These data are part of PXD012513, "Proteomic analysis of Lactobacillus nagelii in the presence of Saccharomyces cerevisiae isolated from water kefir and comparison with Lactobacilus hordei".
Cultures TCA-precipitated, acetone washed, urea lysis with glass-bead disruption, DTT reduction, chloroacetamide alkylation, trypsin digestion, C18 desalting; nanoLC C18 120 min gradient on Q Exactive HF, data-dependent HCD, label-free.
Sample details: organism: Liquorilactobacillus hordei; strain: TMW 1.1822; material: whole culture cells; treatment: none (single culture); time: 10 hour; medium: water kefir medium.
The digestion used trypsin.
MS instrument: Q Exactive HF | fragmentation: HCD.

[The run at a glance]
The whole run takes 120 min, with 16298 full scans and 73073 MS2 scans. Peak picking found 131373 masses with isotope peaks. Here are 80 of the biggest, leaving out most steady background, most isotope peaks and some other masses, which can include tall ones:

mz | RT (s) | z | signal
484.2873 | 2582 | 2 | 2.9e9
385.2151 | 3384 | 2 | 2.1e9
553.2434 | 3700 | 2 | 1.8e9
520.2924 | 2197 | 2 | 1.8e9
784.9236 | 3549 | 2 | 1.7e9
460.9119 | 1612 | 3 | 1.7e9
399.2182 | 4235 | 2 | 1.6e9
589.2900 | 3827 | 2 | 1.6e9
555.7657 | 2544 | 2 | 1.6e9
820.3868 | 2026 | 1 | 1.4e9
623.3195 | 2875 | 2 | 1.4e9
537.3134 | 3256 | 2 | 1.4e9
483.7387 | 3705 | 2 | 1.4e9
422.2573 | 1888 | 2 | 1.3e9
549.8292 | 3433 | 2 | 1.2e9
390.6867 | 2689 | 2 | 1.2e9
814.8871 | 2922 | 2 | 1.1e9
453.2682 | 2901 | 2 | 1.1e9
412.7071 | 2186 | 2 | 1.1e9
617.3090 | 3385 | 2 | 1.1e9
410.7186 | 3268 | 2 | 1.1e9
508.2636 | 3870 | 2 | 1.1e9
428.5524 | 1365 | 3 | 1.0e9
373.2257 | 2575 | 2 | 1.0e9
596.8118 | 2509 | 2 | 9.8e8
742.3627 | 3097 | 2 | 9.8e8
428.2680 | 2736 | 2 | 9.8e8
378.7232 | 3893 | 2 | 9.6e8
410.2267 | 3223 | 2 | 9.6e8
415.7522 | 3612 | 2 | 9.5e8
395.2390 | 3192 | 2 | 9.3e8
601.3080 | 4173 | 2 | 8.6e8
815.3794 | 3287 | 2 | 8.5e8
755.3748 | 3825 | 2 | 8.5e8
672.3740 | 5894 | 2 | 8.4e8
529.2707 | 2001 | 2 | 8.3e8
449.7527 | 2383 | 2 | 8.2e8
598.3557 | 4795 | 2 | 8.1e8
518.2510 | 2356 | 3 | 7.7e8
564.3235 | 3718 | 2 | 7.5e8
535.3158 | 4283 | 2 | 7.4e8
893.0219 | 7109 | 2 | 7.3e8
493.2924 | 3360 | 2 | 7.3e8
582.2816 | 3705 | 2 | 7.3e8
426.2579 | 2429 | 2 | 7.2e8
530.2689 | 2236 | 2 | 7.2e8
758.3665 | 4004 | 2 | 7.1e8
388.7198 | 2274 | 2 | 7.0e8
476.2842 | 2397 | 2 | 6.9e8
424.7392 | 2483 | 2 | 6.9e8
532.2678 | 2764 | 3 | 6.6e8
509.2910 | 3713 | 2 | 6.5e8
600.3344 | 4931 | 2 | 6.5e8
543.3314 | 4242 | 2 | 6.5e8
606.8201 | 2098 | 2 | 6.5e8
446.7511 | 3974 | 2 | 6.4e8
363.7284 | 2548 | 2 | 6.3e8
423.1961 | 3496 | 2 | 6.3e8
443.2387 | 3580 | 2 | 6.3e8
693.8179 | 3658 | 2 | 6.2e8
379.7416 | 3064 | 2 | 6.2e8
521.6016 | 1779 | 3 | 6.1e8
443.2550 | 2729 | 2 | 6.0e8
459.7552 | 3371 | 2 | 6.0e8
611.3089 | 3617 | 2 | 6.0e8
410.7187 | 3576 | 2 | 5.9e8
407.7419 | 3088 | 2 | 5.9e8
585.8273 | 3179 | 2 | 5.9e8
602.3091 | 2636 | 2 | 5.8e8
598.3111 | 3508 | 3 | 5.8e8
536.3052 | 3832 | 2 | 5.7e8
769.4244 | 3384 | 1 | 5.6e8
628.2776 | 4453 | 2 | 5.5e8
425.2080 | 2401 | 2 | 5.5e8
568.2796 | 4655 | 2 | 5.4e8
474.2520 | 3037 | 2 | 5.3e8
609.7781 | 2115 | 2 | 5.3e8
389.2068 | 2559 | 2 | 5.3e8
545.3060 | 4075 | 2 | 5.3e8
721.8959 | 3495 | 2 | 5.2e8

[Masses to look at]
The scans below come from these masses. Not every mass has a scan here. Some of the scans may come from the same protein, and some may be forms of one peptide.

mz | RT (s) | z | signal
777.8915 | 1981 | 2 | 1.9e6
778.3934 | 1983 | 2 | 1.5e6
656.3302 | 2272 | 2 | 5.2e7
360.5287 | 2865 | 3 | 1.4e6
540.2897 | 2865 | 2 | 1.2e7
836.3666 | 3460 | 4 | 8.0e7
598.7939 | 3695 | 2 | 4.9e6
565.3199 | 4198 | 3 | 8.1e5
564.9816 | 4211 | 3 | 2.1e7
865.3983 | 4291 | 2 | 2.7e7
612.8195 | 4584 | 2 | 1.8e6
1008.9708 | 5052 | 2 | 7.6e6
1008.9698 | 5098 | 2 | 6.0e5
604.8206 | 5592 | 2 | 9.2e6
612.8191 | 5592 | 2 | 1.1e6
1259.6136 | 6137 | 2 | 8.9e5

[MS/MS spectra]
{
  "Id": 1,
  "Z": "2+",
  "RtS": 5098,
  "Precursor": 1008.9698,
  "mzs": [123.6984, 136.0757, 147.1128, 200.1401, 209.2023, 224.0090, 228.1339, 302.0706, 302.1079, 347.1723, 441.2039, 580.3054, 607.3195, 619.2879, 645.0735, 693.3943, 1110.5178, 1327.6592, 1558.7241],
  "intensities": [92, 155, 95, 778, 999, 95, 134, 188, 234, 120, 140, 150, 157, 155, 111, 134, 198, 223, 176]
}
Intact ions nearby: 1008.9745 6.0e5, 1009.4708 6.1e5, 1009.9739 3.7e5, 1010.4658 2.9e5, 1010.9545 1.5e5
Marked peaks:
147.1128 → y1
580.3054 → y5
693.3943 → y6
1327.6592 → y12
1558.7241 → y14
136.0757 → immonium Y
Plausible peptides:
#1 TGNSVAC[Carbamidomethyl]FDDSAVLNYGVK (90%)

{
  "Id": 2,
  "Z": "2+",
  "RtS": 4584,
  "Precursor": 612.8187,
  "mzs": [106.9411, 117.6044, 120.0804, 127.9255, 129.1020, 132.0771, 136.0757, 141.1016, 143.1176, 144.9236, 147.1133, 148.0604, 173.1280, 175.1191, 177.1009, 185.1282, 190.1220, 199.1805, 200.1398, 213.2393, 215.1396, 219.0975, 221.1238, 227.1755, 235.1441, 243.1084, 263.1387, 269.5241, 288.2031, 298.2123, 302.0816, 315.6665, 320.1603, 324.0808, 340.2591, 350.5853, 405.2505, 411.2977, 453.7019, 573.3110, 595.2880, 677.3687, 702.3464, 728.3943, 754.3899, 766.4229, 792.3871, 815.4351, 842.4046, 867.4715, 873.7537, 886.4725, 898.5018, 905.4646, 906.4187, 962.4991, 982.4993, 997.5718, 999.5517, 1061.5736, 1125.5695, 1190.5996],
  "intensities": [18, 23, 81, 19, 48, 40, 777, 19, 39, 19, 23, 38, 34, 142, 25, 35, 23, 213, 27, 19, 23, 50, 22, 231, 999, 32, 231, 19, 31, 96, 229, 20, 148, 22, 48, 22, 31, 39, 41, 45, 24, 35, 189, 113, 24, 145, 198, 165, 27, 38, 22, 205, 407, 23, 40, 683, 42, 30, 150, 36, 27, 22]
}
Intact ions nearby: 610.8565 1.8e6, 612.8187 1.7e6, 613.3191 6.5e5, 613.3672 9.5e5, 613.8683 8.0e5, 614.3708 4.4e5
Marked peaks:
175.1191 → y1
288.2031 → y2
677.3687 → y5
792.3871 → y6
962.4991 → y8
1061.5736 → y9
263.1387 → b2
320.1603 → b3
728.3943 → y6-CH4SO
898.5018 → y8-CH4SO
997.5718 → y9-CH4SO
235.1441 → a2
199.1805 → internal LI-CO
227.1755 → internal LI
136.0757 → immonium Y
Plausible peptides:
#1 YVGIDM[Oxidation]ELIR (99%)

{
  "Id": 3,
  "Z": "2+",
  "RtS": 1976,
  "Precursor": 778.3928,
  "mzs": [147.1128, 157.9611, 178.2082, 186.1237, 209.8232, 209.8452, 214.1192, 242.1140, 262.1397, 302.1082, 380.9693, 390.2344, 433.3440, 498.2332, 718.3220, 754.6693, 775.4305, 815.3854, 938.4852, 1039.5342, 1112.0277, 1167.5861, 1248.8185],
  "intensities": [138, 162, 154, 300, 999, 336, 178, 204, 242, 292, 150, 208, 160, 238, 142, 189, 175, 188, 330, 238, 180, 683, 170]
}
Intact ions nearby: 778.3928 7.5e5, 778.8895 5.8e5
Marked peaks:
147.1128 → y1
262.1397 → y2
390.2344 → y3
775.4305 → y7
938.4852 → y8
1039.5342 → y9
242.1140 → b3-H2O
498.2332 → b6-H2O
Plausible peptides:
#1 TGTQGATYANSIKDK via the M+1 peak (65%)
#2 TGTQGATYANSLKDK via the M+1 peak (35%)

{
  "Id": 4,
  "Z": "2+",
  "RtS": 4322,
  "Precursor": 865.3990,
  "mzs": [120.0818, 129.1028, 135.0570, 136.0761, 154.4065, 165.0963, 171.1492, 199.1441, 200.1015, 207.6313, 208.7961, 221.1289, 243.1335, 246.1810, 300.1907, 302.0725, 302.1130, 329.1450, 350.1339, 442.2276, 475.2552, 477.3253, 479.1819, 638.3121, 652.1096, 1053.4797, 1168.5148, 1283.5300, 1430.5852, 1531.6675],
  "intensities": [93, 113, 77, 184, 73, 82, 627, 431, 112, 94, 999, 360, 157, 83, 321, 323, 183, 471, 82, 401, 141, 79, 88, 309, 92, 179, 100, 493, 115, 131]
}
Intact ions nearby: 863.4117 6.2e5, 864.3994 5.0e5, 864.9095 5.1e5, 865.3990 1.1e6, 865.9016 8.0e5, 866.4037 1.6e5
Marked peaks:
246.1810 → y2
475.2552 → y4
638.3121 → y5
1053.4797 → y9
1168.5148 → y10
1283.5300 → y11
1430.5852 → y12
1531.6675 → y13
199.1441 → b2
300.1907 → b3
129.1028 → y1-H2O
171.1492 → a2
329.1450 → internal DNV
120.0818 → immonium F
136.0761 → immonium Y
Plausible peptides:
#1 VVTFDDSDNVYNDVK (99%)

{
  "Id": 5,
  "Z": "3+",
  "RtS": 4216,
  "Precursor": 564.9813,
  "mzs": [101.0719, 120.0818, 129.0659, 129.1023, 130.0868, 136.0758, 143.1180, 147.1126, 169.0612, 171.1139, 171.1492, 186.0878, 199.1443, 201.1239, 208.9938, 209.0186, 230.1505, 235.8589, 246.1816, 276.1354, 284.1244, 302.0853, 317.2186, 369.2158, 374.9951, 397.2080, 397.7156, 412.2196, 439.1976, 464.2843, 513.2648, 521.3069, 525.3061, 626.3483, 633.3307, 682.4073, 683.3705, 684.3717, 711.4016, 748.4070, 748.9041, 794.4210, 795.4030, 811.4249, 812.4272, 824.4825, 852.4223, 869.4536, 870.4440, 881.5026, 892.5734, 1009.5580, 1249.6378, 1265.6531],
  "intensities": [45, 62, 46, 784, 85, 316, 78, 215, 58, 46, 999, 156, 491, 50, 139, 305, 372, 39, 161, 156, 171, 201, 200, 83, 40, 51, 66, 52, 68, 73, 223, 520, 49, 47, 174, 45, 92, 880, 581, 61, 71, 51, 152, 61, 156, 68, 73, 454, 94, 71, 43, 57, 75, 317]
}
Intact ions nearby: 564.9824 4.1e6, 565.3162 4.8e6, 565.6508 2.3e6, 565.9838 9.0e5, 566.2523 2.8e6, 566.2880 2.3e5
Marked peaks:
147.1126 → y1
246.1816 → y2
317.2186 → y3
464.2843 → y4
521.3069 → y5
684.3717 → y6
812.4272 → y7
869.4536 → y8
1265.6531 → y12
633.3307 → y12²⁺
199.1443 → b2
711.4016 → b7
824.4825 → b8
881.5026 → b9
1009.5580 → b10
129.1023 → y1-H2O
130.0868 → y1-NH3
795.4030 → y7-NH3
852.4223 → y8-NH3
171.1492 → a2
143.1180 → internal IG-CO
171.1139 → internal IG
186.0878 → internal GQ
201.1239 → internal VT
230.1505 → internal TK
276.1354 → internal GFA
284.1244 → internal PAD
397.2080 → internal PADI
412.2196 → internal KPAD
439.1976 → internal YGFA
101.0719 → immonium Q
120.0818 → immonium F
136.0758 → immonium Y
Plausible peptides:
#1 VVTKPADIGQYGFAVK (99%)

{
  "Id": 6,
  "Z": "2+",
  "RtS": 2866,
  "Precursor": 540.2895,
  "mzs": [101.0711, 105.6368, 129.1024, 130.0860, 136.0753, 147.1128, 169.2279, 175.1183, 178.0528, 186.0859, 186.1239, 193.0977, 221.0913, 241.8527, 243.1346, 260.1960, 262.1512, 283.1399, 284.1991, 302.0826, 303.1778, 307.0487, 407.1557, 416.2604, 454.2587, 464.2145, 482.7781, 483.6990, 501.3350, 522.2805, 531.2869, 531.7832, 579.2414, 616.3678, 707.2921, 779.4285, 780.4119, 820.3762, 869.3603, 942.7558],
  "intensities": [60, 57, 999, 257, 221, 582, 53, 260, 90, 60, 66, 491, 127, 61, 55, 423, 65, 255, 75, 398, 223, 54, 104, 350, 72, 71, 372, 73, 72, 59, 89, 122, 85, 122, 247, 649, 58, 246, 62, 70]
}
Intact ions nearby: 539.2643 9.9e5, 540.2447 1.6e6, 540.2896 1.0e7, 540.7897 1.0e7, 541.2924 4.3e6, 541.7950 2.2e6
Marked peaks:
147.1128 → y1
260.1960 → y2
501.3350 → y4
616.3678 → y5
779.4285 → y6
454.2587 → y7²⁺
482.7781 → y8²⁺
464.2145 → b4
579.2414 → b5
707.2921 → b6
820.3762 → b7
129.1024 → y1-H2O
130.0860 → y1-NH3
283.1399 → b3-H2O
531.2869 → precursor-H2O²⁺
531.7832 → precursor-NH3²⁺
186.1239 → internal GK
407.1557 → internal YDQ
101.0711 → immonium Q
136.0753 → immonium Y
Plausible peptides:
#1 N[Deamidated]GKYDQIIK (99%)

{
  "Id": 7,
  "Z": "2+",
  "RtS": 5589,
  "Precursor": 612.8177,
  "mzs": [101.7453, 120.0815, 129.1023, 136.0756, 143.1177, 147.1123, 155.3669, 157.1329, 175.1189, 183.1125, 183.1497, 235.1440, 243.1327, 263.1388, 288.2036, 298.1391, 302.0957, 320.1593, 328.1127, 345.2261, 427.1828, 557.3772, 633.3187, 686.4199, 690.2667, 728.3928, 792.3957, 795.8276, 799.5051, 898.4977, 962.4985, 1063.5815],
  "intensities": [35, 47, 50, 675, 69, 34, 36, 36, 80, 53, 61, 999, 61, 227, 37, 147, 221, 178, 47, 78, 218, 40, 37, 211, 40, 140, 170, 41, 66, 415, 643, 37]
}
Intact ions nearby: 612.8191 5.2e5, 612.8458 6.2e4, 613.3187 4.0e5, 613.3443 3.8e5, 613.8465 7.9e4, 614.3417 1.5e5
The same precursor as scan 2, but 17 min later. Shared peaks include that scan's b2, b3, y1, y2, y6 and y8.
Marked peaks:
175.1189 → y1
288.2036 → y2
792.3957 → y6
962.4985 → y8
263.1388 → b2
320.1593 → b3
728.3928 → y6-CH4SO
898.4977 → y8-CH4SO
235.1440 → a2
243.1327 → internal EL
136.0756 → immonium Y
Plausible peptides:
#1 YVGIDM[Oxidation]ELIR (99%)

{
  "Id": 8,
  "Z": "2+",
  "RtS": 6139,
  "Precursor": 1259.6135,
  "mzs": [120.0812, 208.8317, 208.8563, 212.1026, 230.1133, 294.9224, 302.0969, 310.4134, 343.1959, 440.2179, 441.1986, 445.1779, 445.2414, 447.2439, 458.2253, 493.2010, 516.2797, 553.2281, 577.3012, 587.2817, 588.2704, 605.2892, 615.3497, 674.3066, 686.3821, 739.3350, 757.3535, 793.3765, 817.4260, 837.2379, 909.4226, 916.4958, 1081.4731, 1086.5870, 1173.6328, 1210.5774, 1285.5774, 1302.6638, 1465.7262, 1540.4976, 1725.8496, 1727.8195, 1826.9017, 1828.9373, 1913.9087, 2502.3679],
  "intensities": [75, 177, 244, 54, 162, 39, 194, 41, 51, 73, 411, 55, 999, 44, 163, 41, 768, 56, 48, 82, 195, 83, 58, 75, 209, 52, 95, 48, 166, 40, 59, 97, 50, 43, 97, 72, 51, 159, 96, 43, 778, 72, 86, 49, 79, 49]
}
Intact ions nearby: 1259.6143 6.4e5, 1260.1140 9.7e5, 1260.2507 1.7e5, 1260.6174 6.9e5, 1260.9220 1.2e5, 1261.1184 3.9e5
Marked peaks:
445.2414 → y4
516.2797 → y5
615.3497 → y6
686.3821 → y7
817.4260 → y8
916.4958 → y9
1086.5870 → y11
1173.6328 → y12
1302.6638 → y13
1465.7262 → y14
1725.8496 → y16
1826.9017 → y17
1913.9087 → y18
230.1133 → b2
343.1959 → b3
458.2253 → b4
605.2892 → b5
793.3765 → b7
212.1026 → b2-H2O
440.2179 → b4-H2O
441.1986 → b4-NH3
587.2817 → b5-H2O
588.2704 → b5-NH3
674.3066 → b6-H2O
577.3012 → a5
553.2281 → internal PYYE
120.0812 → immonium F
Plausible peptides:
#1 QTLDFSTPYYESGIVMAVAPNSK (99%)

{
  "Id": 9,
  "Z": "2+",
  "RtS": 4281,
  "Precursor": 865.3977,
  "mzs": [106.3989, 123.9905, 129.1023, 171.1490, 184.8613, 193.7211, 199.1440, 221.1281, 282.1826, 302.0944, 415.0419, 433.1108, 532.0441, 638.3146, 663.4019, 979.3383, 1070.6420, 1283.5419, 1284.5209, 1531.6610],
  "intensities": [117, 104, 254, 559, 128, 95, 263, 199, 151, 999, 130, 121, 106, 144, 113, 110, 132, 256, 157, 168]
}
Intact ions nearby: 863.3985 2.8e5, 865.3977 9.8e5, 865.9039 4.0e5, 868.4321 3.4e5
Same precursor as scan 4. Shared peaks include that scan's b2, y5, y11 and y13.
Marked peaks:
638.3146 → y5
1283.5419 → y11
1531.6610 → y13
199.1440 → b2
129.1023 → y1-H2O
282.1826 → b3-H2O
171.1490 → a2
Plausible peptides:
#1 VVTFDDSDNVYNDVK (60%)

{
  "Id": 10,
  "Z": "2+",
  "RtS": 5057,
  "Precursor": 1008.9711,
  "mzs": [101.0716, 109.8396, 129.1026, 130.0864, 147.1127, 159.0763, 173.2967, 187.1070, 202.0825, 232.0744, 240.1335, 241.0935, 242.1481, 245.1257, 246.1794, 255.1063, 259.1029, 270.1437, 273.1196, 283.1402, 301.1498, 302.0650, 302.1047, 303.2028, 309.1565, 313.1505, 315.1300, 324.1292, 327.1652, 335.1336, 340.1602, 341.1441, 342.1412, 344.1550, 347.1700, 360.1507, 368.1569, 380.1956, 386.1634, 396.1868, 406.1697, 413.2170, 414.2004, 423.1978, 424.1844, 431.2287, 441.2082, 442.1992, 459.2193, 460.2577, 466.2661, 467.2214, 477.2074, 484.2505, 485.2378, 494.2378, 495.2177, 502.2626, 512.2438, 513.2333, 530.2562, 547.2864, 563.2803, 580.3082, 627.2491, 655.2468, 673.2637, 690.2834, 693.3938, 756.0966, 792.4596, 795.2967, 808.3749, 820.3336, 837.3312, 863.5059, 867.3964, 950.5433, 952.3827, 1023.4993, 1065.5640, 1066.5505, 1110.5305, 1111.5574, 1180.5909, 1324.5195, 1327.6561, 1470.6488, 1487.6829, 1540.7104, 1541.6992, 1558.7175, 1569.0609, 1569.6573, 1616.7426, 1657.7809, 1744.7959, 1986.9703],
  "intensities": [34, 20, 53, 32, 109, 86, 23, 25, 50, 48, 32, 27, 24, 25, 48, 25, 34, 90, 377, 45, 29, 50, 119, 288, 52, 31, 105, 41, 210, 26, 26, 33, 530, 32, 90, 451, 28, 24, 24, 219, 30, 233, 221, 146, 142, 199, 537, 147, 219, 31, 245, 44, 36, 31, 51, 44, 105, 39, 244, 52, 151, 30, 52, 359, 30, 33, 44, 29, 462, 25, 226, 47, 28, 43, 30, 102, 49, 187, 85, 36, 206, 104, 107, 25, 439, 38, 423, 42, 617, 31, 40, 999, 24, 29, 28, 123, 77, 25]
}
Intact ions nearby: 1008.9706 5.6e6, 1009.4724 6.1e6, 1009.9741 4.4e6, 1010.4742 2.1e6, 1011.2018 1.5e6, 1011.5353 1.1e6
Same precursor as scan 1. Recurring here: that scan's y1, y5, y6, y12 and y14.
Marked peaks:
147.1127 → y1
246.1794 → y2
303.2028 → y3
466.2661 → y4
580.3082 → y5
693.3938 → y6
792.4596 → y7
863.5059 → y8
1065.5640 → y10
1180.5909 → y11
1327.6561 → y12
1487.6829 → y13
1558.7175 → y14
1657.7809 → y15
159.0763 → b2
273.1196 → b3
360.1507 → b4
459.2193 → b5
530.2562 → b6
690.2834 → b7
952.3827 → b9
129.1026 → y1-H2O
130.0864 → y1-NH3
563.2803 → y5-NH3
1470.6488 → y13-NH3
1540.7104 → y14-H2O
1541.6992 → y14-NH3
255.1063 → b3-H2O
342.1412 → b4-H2O
441.2082 → b5-H2O
512.2438 → b6-H2O
513.2333 → b6-NH3
673.2637 → b7-NH3
820.3336 → b8-NH3
245.1257 → a3
502.2626 → a6
187.1070 → internal SV
202.0825 → internal NS
232.0744 → internal AC[Carbamidomethyl]
241.0935 → internal GNS-H2O
259.1029 → internal GNS
283.1402 → internal NSV-H2O
301.1498 → internal NSV
335.1336 → internal NYG
Plausible peptides:
#1 TGNSVAC[Carbamidomethyl]FDDSAVLNYGVK (99%)

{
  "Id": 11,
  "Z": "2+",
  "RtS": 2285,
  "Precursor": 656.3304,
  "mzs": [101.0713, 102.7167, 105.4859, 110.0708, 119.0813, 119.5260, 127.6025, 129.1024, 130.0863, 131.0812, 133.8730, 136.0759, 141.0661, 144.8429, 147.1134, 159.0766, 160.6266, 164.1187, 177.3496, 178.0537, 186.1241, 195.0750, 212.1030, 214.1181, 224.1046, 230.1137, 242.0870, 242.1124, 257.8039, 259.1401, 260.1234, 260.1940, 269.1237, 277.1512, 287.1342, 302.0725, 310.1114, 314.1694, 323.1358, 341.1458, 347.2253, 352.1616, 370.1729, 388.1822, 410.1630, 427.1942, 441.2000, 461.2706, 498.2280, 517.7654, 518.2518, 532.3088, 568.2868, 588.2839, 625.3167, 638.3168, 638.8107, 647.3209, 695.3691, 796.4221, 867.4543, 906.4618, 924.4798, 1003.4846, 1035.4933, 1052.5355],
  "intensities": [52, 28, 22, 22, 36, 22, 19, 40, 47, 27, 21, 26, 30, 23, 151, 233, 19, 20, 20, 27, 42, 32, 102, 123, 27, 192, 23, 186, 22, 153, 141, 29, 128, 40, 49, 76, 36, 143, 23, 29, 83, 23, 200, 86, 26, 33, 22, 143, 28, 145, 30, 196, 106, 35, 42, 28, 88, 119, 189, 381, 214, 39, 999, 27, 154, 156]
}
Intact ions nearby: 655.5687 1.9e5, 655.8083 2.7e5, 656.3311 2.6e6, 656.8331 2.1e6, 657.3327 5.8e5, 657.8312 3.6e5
Marked peaks:
147.1134 → y1
260.1940 → y2
347.2253 → y3
461.2706 → y4
532.3088 → y5
695.3691 → y6
796.4221 → y7
867.4543 → y8
924.4798 → y9
1052.5355 → y10
159.0766 → b2
260.1234 → b3
388.1822 → b4
129.1024 → y1-H2O
130.0863 → y1-NH3
906.4618 → y9-H2O
1035.4933 → y10-NH3
517.7654 → y10-H2O²⁺
518.2518 → y10-NH3²⁺
568.2868 → y11-H2O²⁺
141.0661 → b2-H2O
242.1124 → b3-H2O
370.1729 → b4-H2O
427.1942 → b5-H2O
498.2280 → b6-H2O
131.0812 → a2
647.3209 → precursor-H2O²⁺
212.1030 → internal TQ-H2O
230.1137 → internal TQ
269.1237 → internal GTQ-H2O
287.1342 → internal GTQ
101.0713 → immonium Q
136.0759 → immonium Y
Plausible peptides:
#1 TGTQGATYANSIK (65%)
#2 TGTQGATYANSLK (35%)

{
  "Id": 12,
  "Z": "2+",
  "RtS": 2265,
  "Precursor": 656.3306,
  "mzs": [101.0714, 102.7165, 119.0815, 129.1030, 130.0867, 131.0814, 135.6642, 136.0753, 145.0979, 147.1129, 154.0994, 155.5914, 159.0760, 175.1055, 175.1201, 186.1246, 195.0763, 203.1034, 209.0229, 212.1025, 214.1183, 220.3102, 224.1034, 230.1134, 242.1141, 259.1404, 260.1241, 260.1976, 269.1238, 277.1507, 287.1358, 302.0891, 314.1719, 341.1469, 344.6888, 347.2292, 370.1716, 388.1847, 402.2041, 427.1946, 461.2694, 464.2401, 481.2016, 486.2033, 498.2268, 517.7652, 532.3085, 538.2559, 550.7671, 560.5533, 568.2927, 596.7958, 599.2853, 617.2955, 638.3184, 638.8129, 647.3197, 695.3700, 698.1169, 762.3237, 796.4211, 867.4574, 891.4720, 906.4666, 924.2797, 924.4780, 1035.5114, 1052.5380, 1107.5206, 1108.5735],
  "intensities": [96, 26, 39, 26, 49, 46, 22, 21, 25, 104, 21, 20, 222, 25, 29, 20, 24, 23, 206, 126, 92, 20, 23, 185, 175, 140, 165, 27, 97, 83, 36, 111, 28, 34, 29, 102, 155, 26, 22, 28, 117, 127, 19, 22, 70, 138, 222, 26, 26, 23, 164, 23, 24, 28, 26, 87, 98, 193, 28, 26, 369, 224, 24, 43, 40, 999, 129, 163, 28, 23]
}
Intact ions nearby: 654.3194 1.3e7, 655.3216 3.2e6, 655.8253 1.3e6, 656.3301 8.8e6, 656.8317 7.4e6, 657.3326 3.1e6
Marked peaks:
147.1129 → y1
260.1976 → y2
347.2292 → y3
461.2694 → y4
532.3085 → y5
695.3700 → y6
796.4211 → y7
867.4574 → y8
924.4780 → y9
1052.5380 → y10
159.0760 → b2
260.1241 → b3
388.1847 → b4
617.2955 → b7
129.1030 → y1-H2O
130.0867 → y1-NH3
906.4666 → y9-H2O
1035.5114 → y10-NH3
517.7652 → y10-H2O²⁺
568.2927 → y11-H2O²⁺
596.7958 → y12-H2O²⁺
242.1141 → b3-H2O
370.1716 → b4-H2O
427.1946 → b5-H2O
498.2268 → b6-H2O
131.0814 → a2
647.3197 → precursor-H2O²⁺
212.1025 → internal TQ-H2O
230.1134 → internal TQ
269.1238 → internal GTQ-H2O
287.1358 → internal GTQ
101.0714 → immonium Q
136.0753 → immonium Y
Plausible peptides:
#1 TGTQGATYANSIK (65%)
#2 TGTQGATYANSLK (35%)

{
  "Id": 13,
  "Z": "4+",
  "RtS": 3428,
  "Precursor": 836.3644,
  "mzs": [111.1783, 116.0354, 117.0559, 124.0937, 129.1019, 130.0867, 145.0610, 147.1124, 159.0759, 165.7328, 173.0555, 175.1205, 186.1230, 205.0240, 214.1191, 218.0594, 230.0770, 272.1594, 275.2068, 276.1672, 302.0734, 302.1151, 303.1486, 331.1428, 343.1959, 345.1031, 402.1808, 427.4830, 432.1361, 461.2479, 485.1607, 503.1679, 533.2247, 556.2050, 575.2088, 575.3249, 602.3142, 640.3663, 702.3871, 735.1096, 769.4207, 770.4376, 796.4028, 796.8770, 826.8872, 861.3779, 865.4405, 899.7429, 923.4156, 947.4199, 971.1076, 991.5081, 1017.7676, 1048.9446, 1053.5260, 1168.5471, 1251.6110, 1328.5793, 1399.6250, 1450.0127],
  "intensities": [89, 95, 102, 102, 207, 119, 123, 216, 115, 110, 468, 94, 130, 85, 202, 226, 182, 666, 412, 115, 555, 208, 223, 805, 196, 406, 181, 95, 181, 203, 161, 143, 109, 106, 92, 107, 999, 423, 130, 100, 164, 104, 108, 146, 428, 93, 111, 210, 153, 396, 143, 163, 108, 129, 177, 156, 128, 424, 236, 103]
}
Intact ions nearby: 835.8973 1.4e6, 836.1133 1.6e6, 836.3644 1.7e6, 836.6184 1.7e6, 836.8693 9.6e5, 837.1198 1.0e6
Marked peaks: nothing assigned
Plausible peptides: no peptide assigned

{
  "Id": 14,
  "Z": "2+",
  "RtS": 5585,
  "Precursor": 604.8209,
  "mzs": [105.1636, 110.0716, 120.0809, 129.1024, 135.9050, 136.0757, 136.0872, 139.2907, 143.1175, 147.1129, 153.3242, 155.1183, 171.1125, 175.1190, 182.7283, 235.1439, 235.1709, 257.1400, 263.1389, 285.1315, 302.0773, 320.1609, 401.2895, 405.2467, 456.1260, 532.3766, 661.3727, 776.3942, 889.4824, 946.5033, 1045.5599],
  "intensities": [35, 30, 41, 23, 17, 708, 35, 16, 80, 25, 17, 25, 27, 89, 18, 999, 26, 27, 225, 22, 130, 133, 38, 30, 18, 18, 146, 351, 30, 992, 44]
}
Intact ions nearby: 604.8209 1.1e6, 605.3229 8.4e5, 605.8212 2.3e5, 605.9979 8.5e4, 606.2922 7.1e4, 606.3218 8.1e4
Against scan 7, the neutral mass is about 15.99 Da lighter. The peaks in common include that scan's b2, b3 and y1. Moved by the same mass: that scan's y6 to 776.3942, y8 to 946.5033.
Marked peaks:
175.1190 → y1
401.2895 → y3
661.3727 → y5
776.3942 → y6
889.4824 → y7
946.5033 → y8
263.1389 → b2
320.1609 → b3
235.1439 → a2
143.1175 → internal GI-CO
171.1125 → internal GI
136.0757 → immonium Y
Plausible peptides:
#1 YVGIDMELIR (99%)

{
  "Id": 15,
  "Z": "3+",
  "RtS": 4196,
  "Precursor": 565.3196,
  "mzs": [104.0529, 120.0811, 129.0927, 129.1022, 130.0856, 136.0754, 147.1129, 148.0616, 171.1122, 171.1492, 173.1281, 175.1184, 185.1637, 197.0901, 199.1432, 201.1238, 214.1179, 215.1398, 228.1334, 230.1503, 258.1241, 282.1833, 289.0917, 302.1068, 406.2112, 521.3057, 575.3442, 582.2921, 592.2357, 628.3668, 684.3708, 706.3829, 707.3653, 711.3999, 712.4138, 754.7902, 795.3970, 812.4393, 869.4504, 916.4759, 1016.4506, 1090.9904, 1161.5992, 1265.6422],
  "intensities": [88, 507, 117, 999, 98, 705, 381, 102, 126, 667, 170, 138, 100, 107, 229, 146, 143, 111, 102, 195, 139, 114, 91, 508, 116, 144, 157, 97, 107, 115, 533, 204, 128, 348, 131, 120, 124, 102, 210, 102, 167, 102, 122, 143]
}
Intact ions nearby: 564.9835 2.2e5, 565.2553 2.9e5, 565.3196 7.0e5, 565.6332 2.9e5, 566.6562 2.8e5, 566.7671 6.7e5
Marked peaks:
147.1129 → y1
521.3057 → y5
684.3708 → y6
869.4504 → y8
1265.6422 → y12
199.1432 → b2
711.3999 → b7
129.1022 → y1-H2O
130.0856 → y1-NH3
795.3970 → y7-NH3
282.1833 → b3-H2O
171.1492 → a2
171.1122 → internal IG
173.1281 → internal VT-CO
201.1238 → internal VT
230.1503 → internal TK
120.0811 → immonium F
136.0754 → immonium Y
Plausible peptides:
#1 VVTKPADIGQYGFAVK via the M+1 peak (99%)

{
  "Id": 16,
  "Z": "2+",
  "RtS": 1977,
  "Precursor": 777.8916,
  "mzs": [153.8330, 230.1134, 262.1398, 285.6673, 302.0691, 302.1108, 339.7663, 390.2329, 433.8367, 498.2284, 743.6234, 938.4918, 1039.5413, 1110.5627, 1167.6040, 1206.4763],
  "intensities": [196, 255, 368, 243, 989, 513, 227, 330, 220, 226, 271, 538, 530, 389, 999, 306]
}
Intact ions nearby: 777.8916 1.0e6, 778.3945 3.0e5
Marked peaks:
262.1398 → y2
390.2329 → y3
938.4918 → y8
1039.5413 → y9
1110.5627 → y10
1167.6040 → y11
498.2284 → b6-H2O
230.1134 → internal TQ
Plausible peptides:
#1 TGTQGATYANSIKDK (60%)
#2 TGTQGATYANSLKDK (30%)

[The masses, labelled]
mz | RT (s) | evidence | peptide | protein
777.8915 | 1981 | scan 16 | TGTQGATYANSIKDK (I or L uncertain) | Glutamine ABC transporter substrate-binding protein (A0A3S6QVP1)
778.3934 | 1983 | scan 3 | TGTQGATYANSIKDK via the M+1 peak (I or L uncertain) | Glutamine ABC transporter substrate-binding protein (A0A3S6QVP1)
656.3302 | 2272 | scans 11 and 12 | TGTQGATYANSIK (I or L uncertain) | Glutamine ABC transporter substrate-binding protein (A0A3S6QVP1)
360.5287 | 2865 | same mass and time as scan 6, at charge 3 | N[Deamidated]GKYDQIIK | Glutamine ABC transporter substrate-binding protein (A0A3S6QVP1)
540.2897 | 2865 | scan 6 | N[Deamidated]GKYDQIIK | Glutamine ABC transporter substrate-binding protein (A0A3S6QVP1)
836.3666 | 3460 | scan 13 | unknown | -
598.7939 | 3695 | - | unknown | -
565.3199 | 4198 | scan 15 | VVTKPADIGQYGFAVK via the M+1 peak | Glutamine ABC transporter substrate-binding protein (A0A3S6QVP1)
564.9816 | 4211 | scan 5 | VVTKPADIGQYGFAVK | Glutamine ABC transporter substrate-binding protein (A0A3S6QVP1)
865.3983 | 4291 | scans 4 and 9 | VVTFDDSDNVYNDVK | Glutamine ABC transporter substrate-binding protein (A0A3S6QVP1)
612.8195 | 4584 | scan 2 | YVGIDM[Oxidation]ELIR | Glutamine ABC transporter substrate-binding protein (A0A3S6QVP1)
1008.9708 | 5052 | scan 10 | TGNSVAC[Carbamidomethyl]FDDSAVLNYGVK | Glutamine ABC transporter substrate-binding protein (A0A3S6QVP1)
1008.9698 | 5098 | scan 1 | TGNSVAC[Carbamidomethyl]FDDSAVLNYGVK | Glutamine ABC transporter substrate-binding protein (A0A3S6QVP1)
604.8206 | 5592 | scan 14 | YVGIDMELIR | Glutamine ABC transporter substrate-binding protein (A0A3S6QVP1)
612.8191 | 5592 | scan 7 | YVGIDM[Oxidation]ELIR | Glutamine ABC transporter substrate-binding protein (A0A3S6QVP1)
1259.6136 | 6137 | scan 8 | QTLDFSTPYYESGIVMAVAPNSK | Glutamine ABC transporter substrate-binding protein (A0A3S6QVP1)

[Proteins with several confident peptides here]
- Scans 1, 2, 3, 4, 5, 6, 7, 8, 10, 11, 12, 14, 15 and 16: 8 peptides of Glutamine ABC transporter substrate-binding protein (BSQ49_09245, A0A3S6QVP1, Liquorilactobacillus hordei). These scans cover residues 52-61, 105-127, 143-157, 162-195, 202-217 and 238-246 of its 480 residues. Scan 9 may belong here too.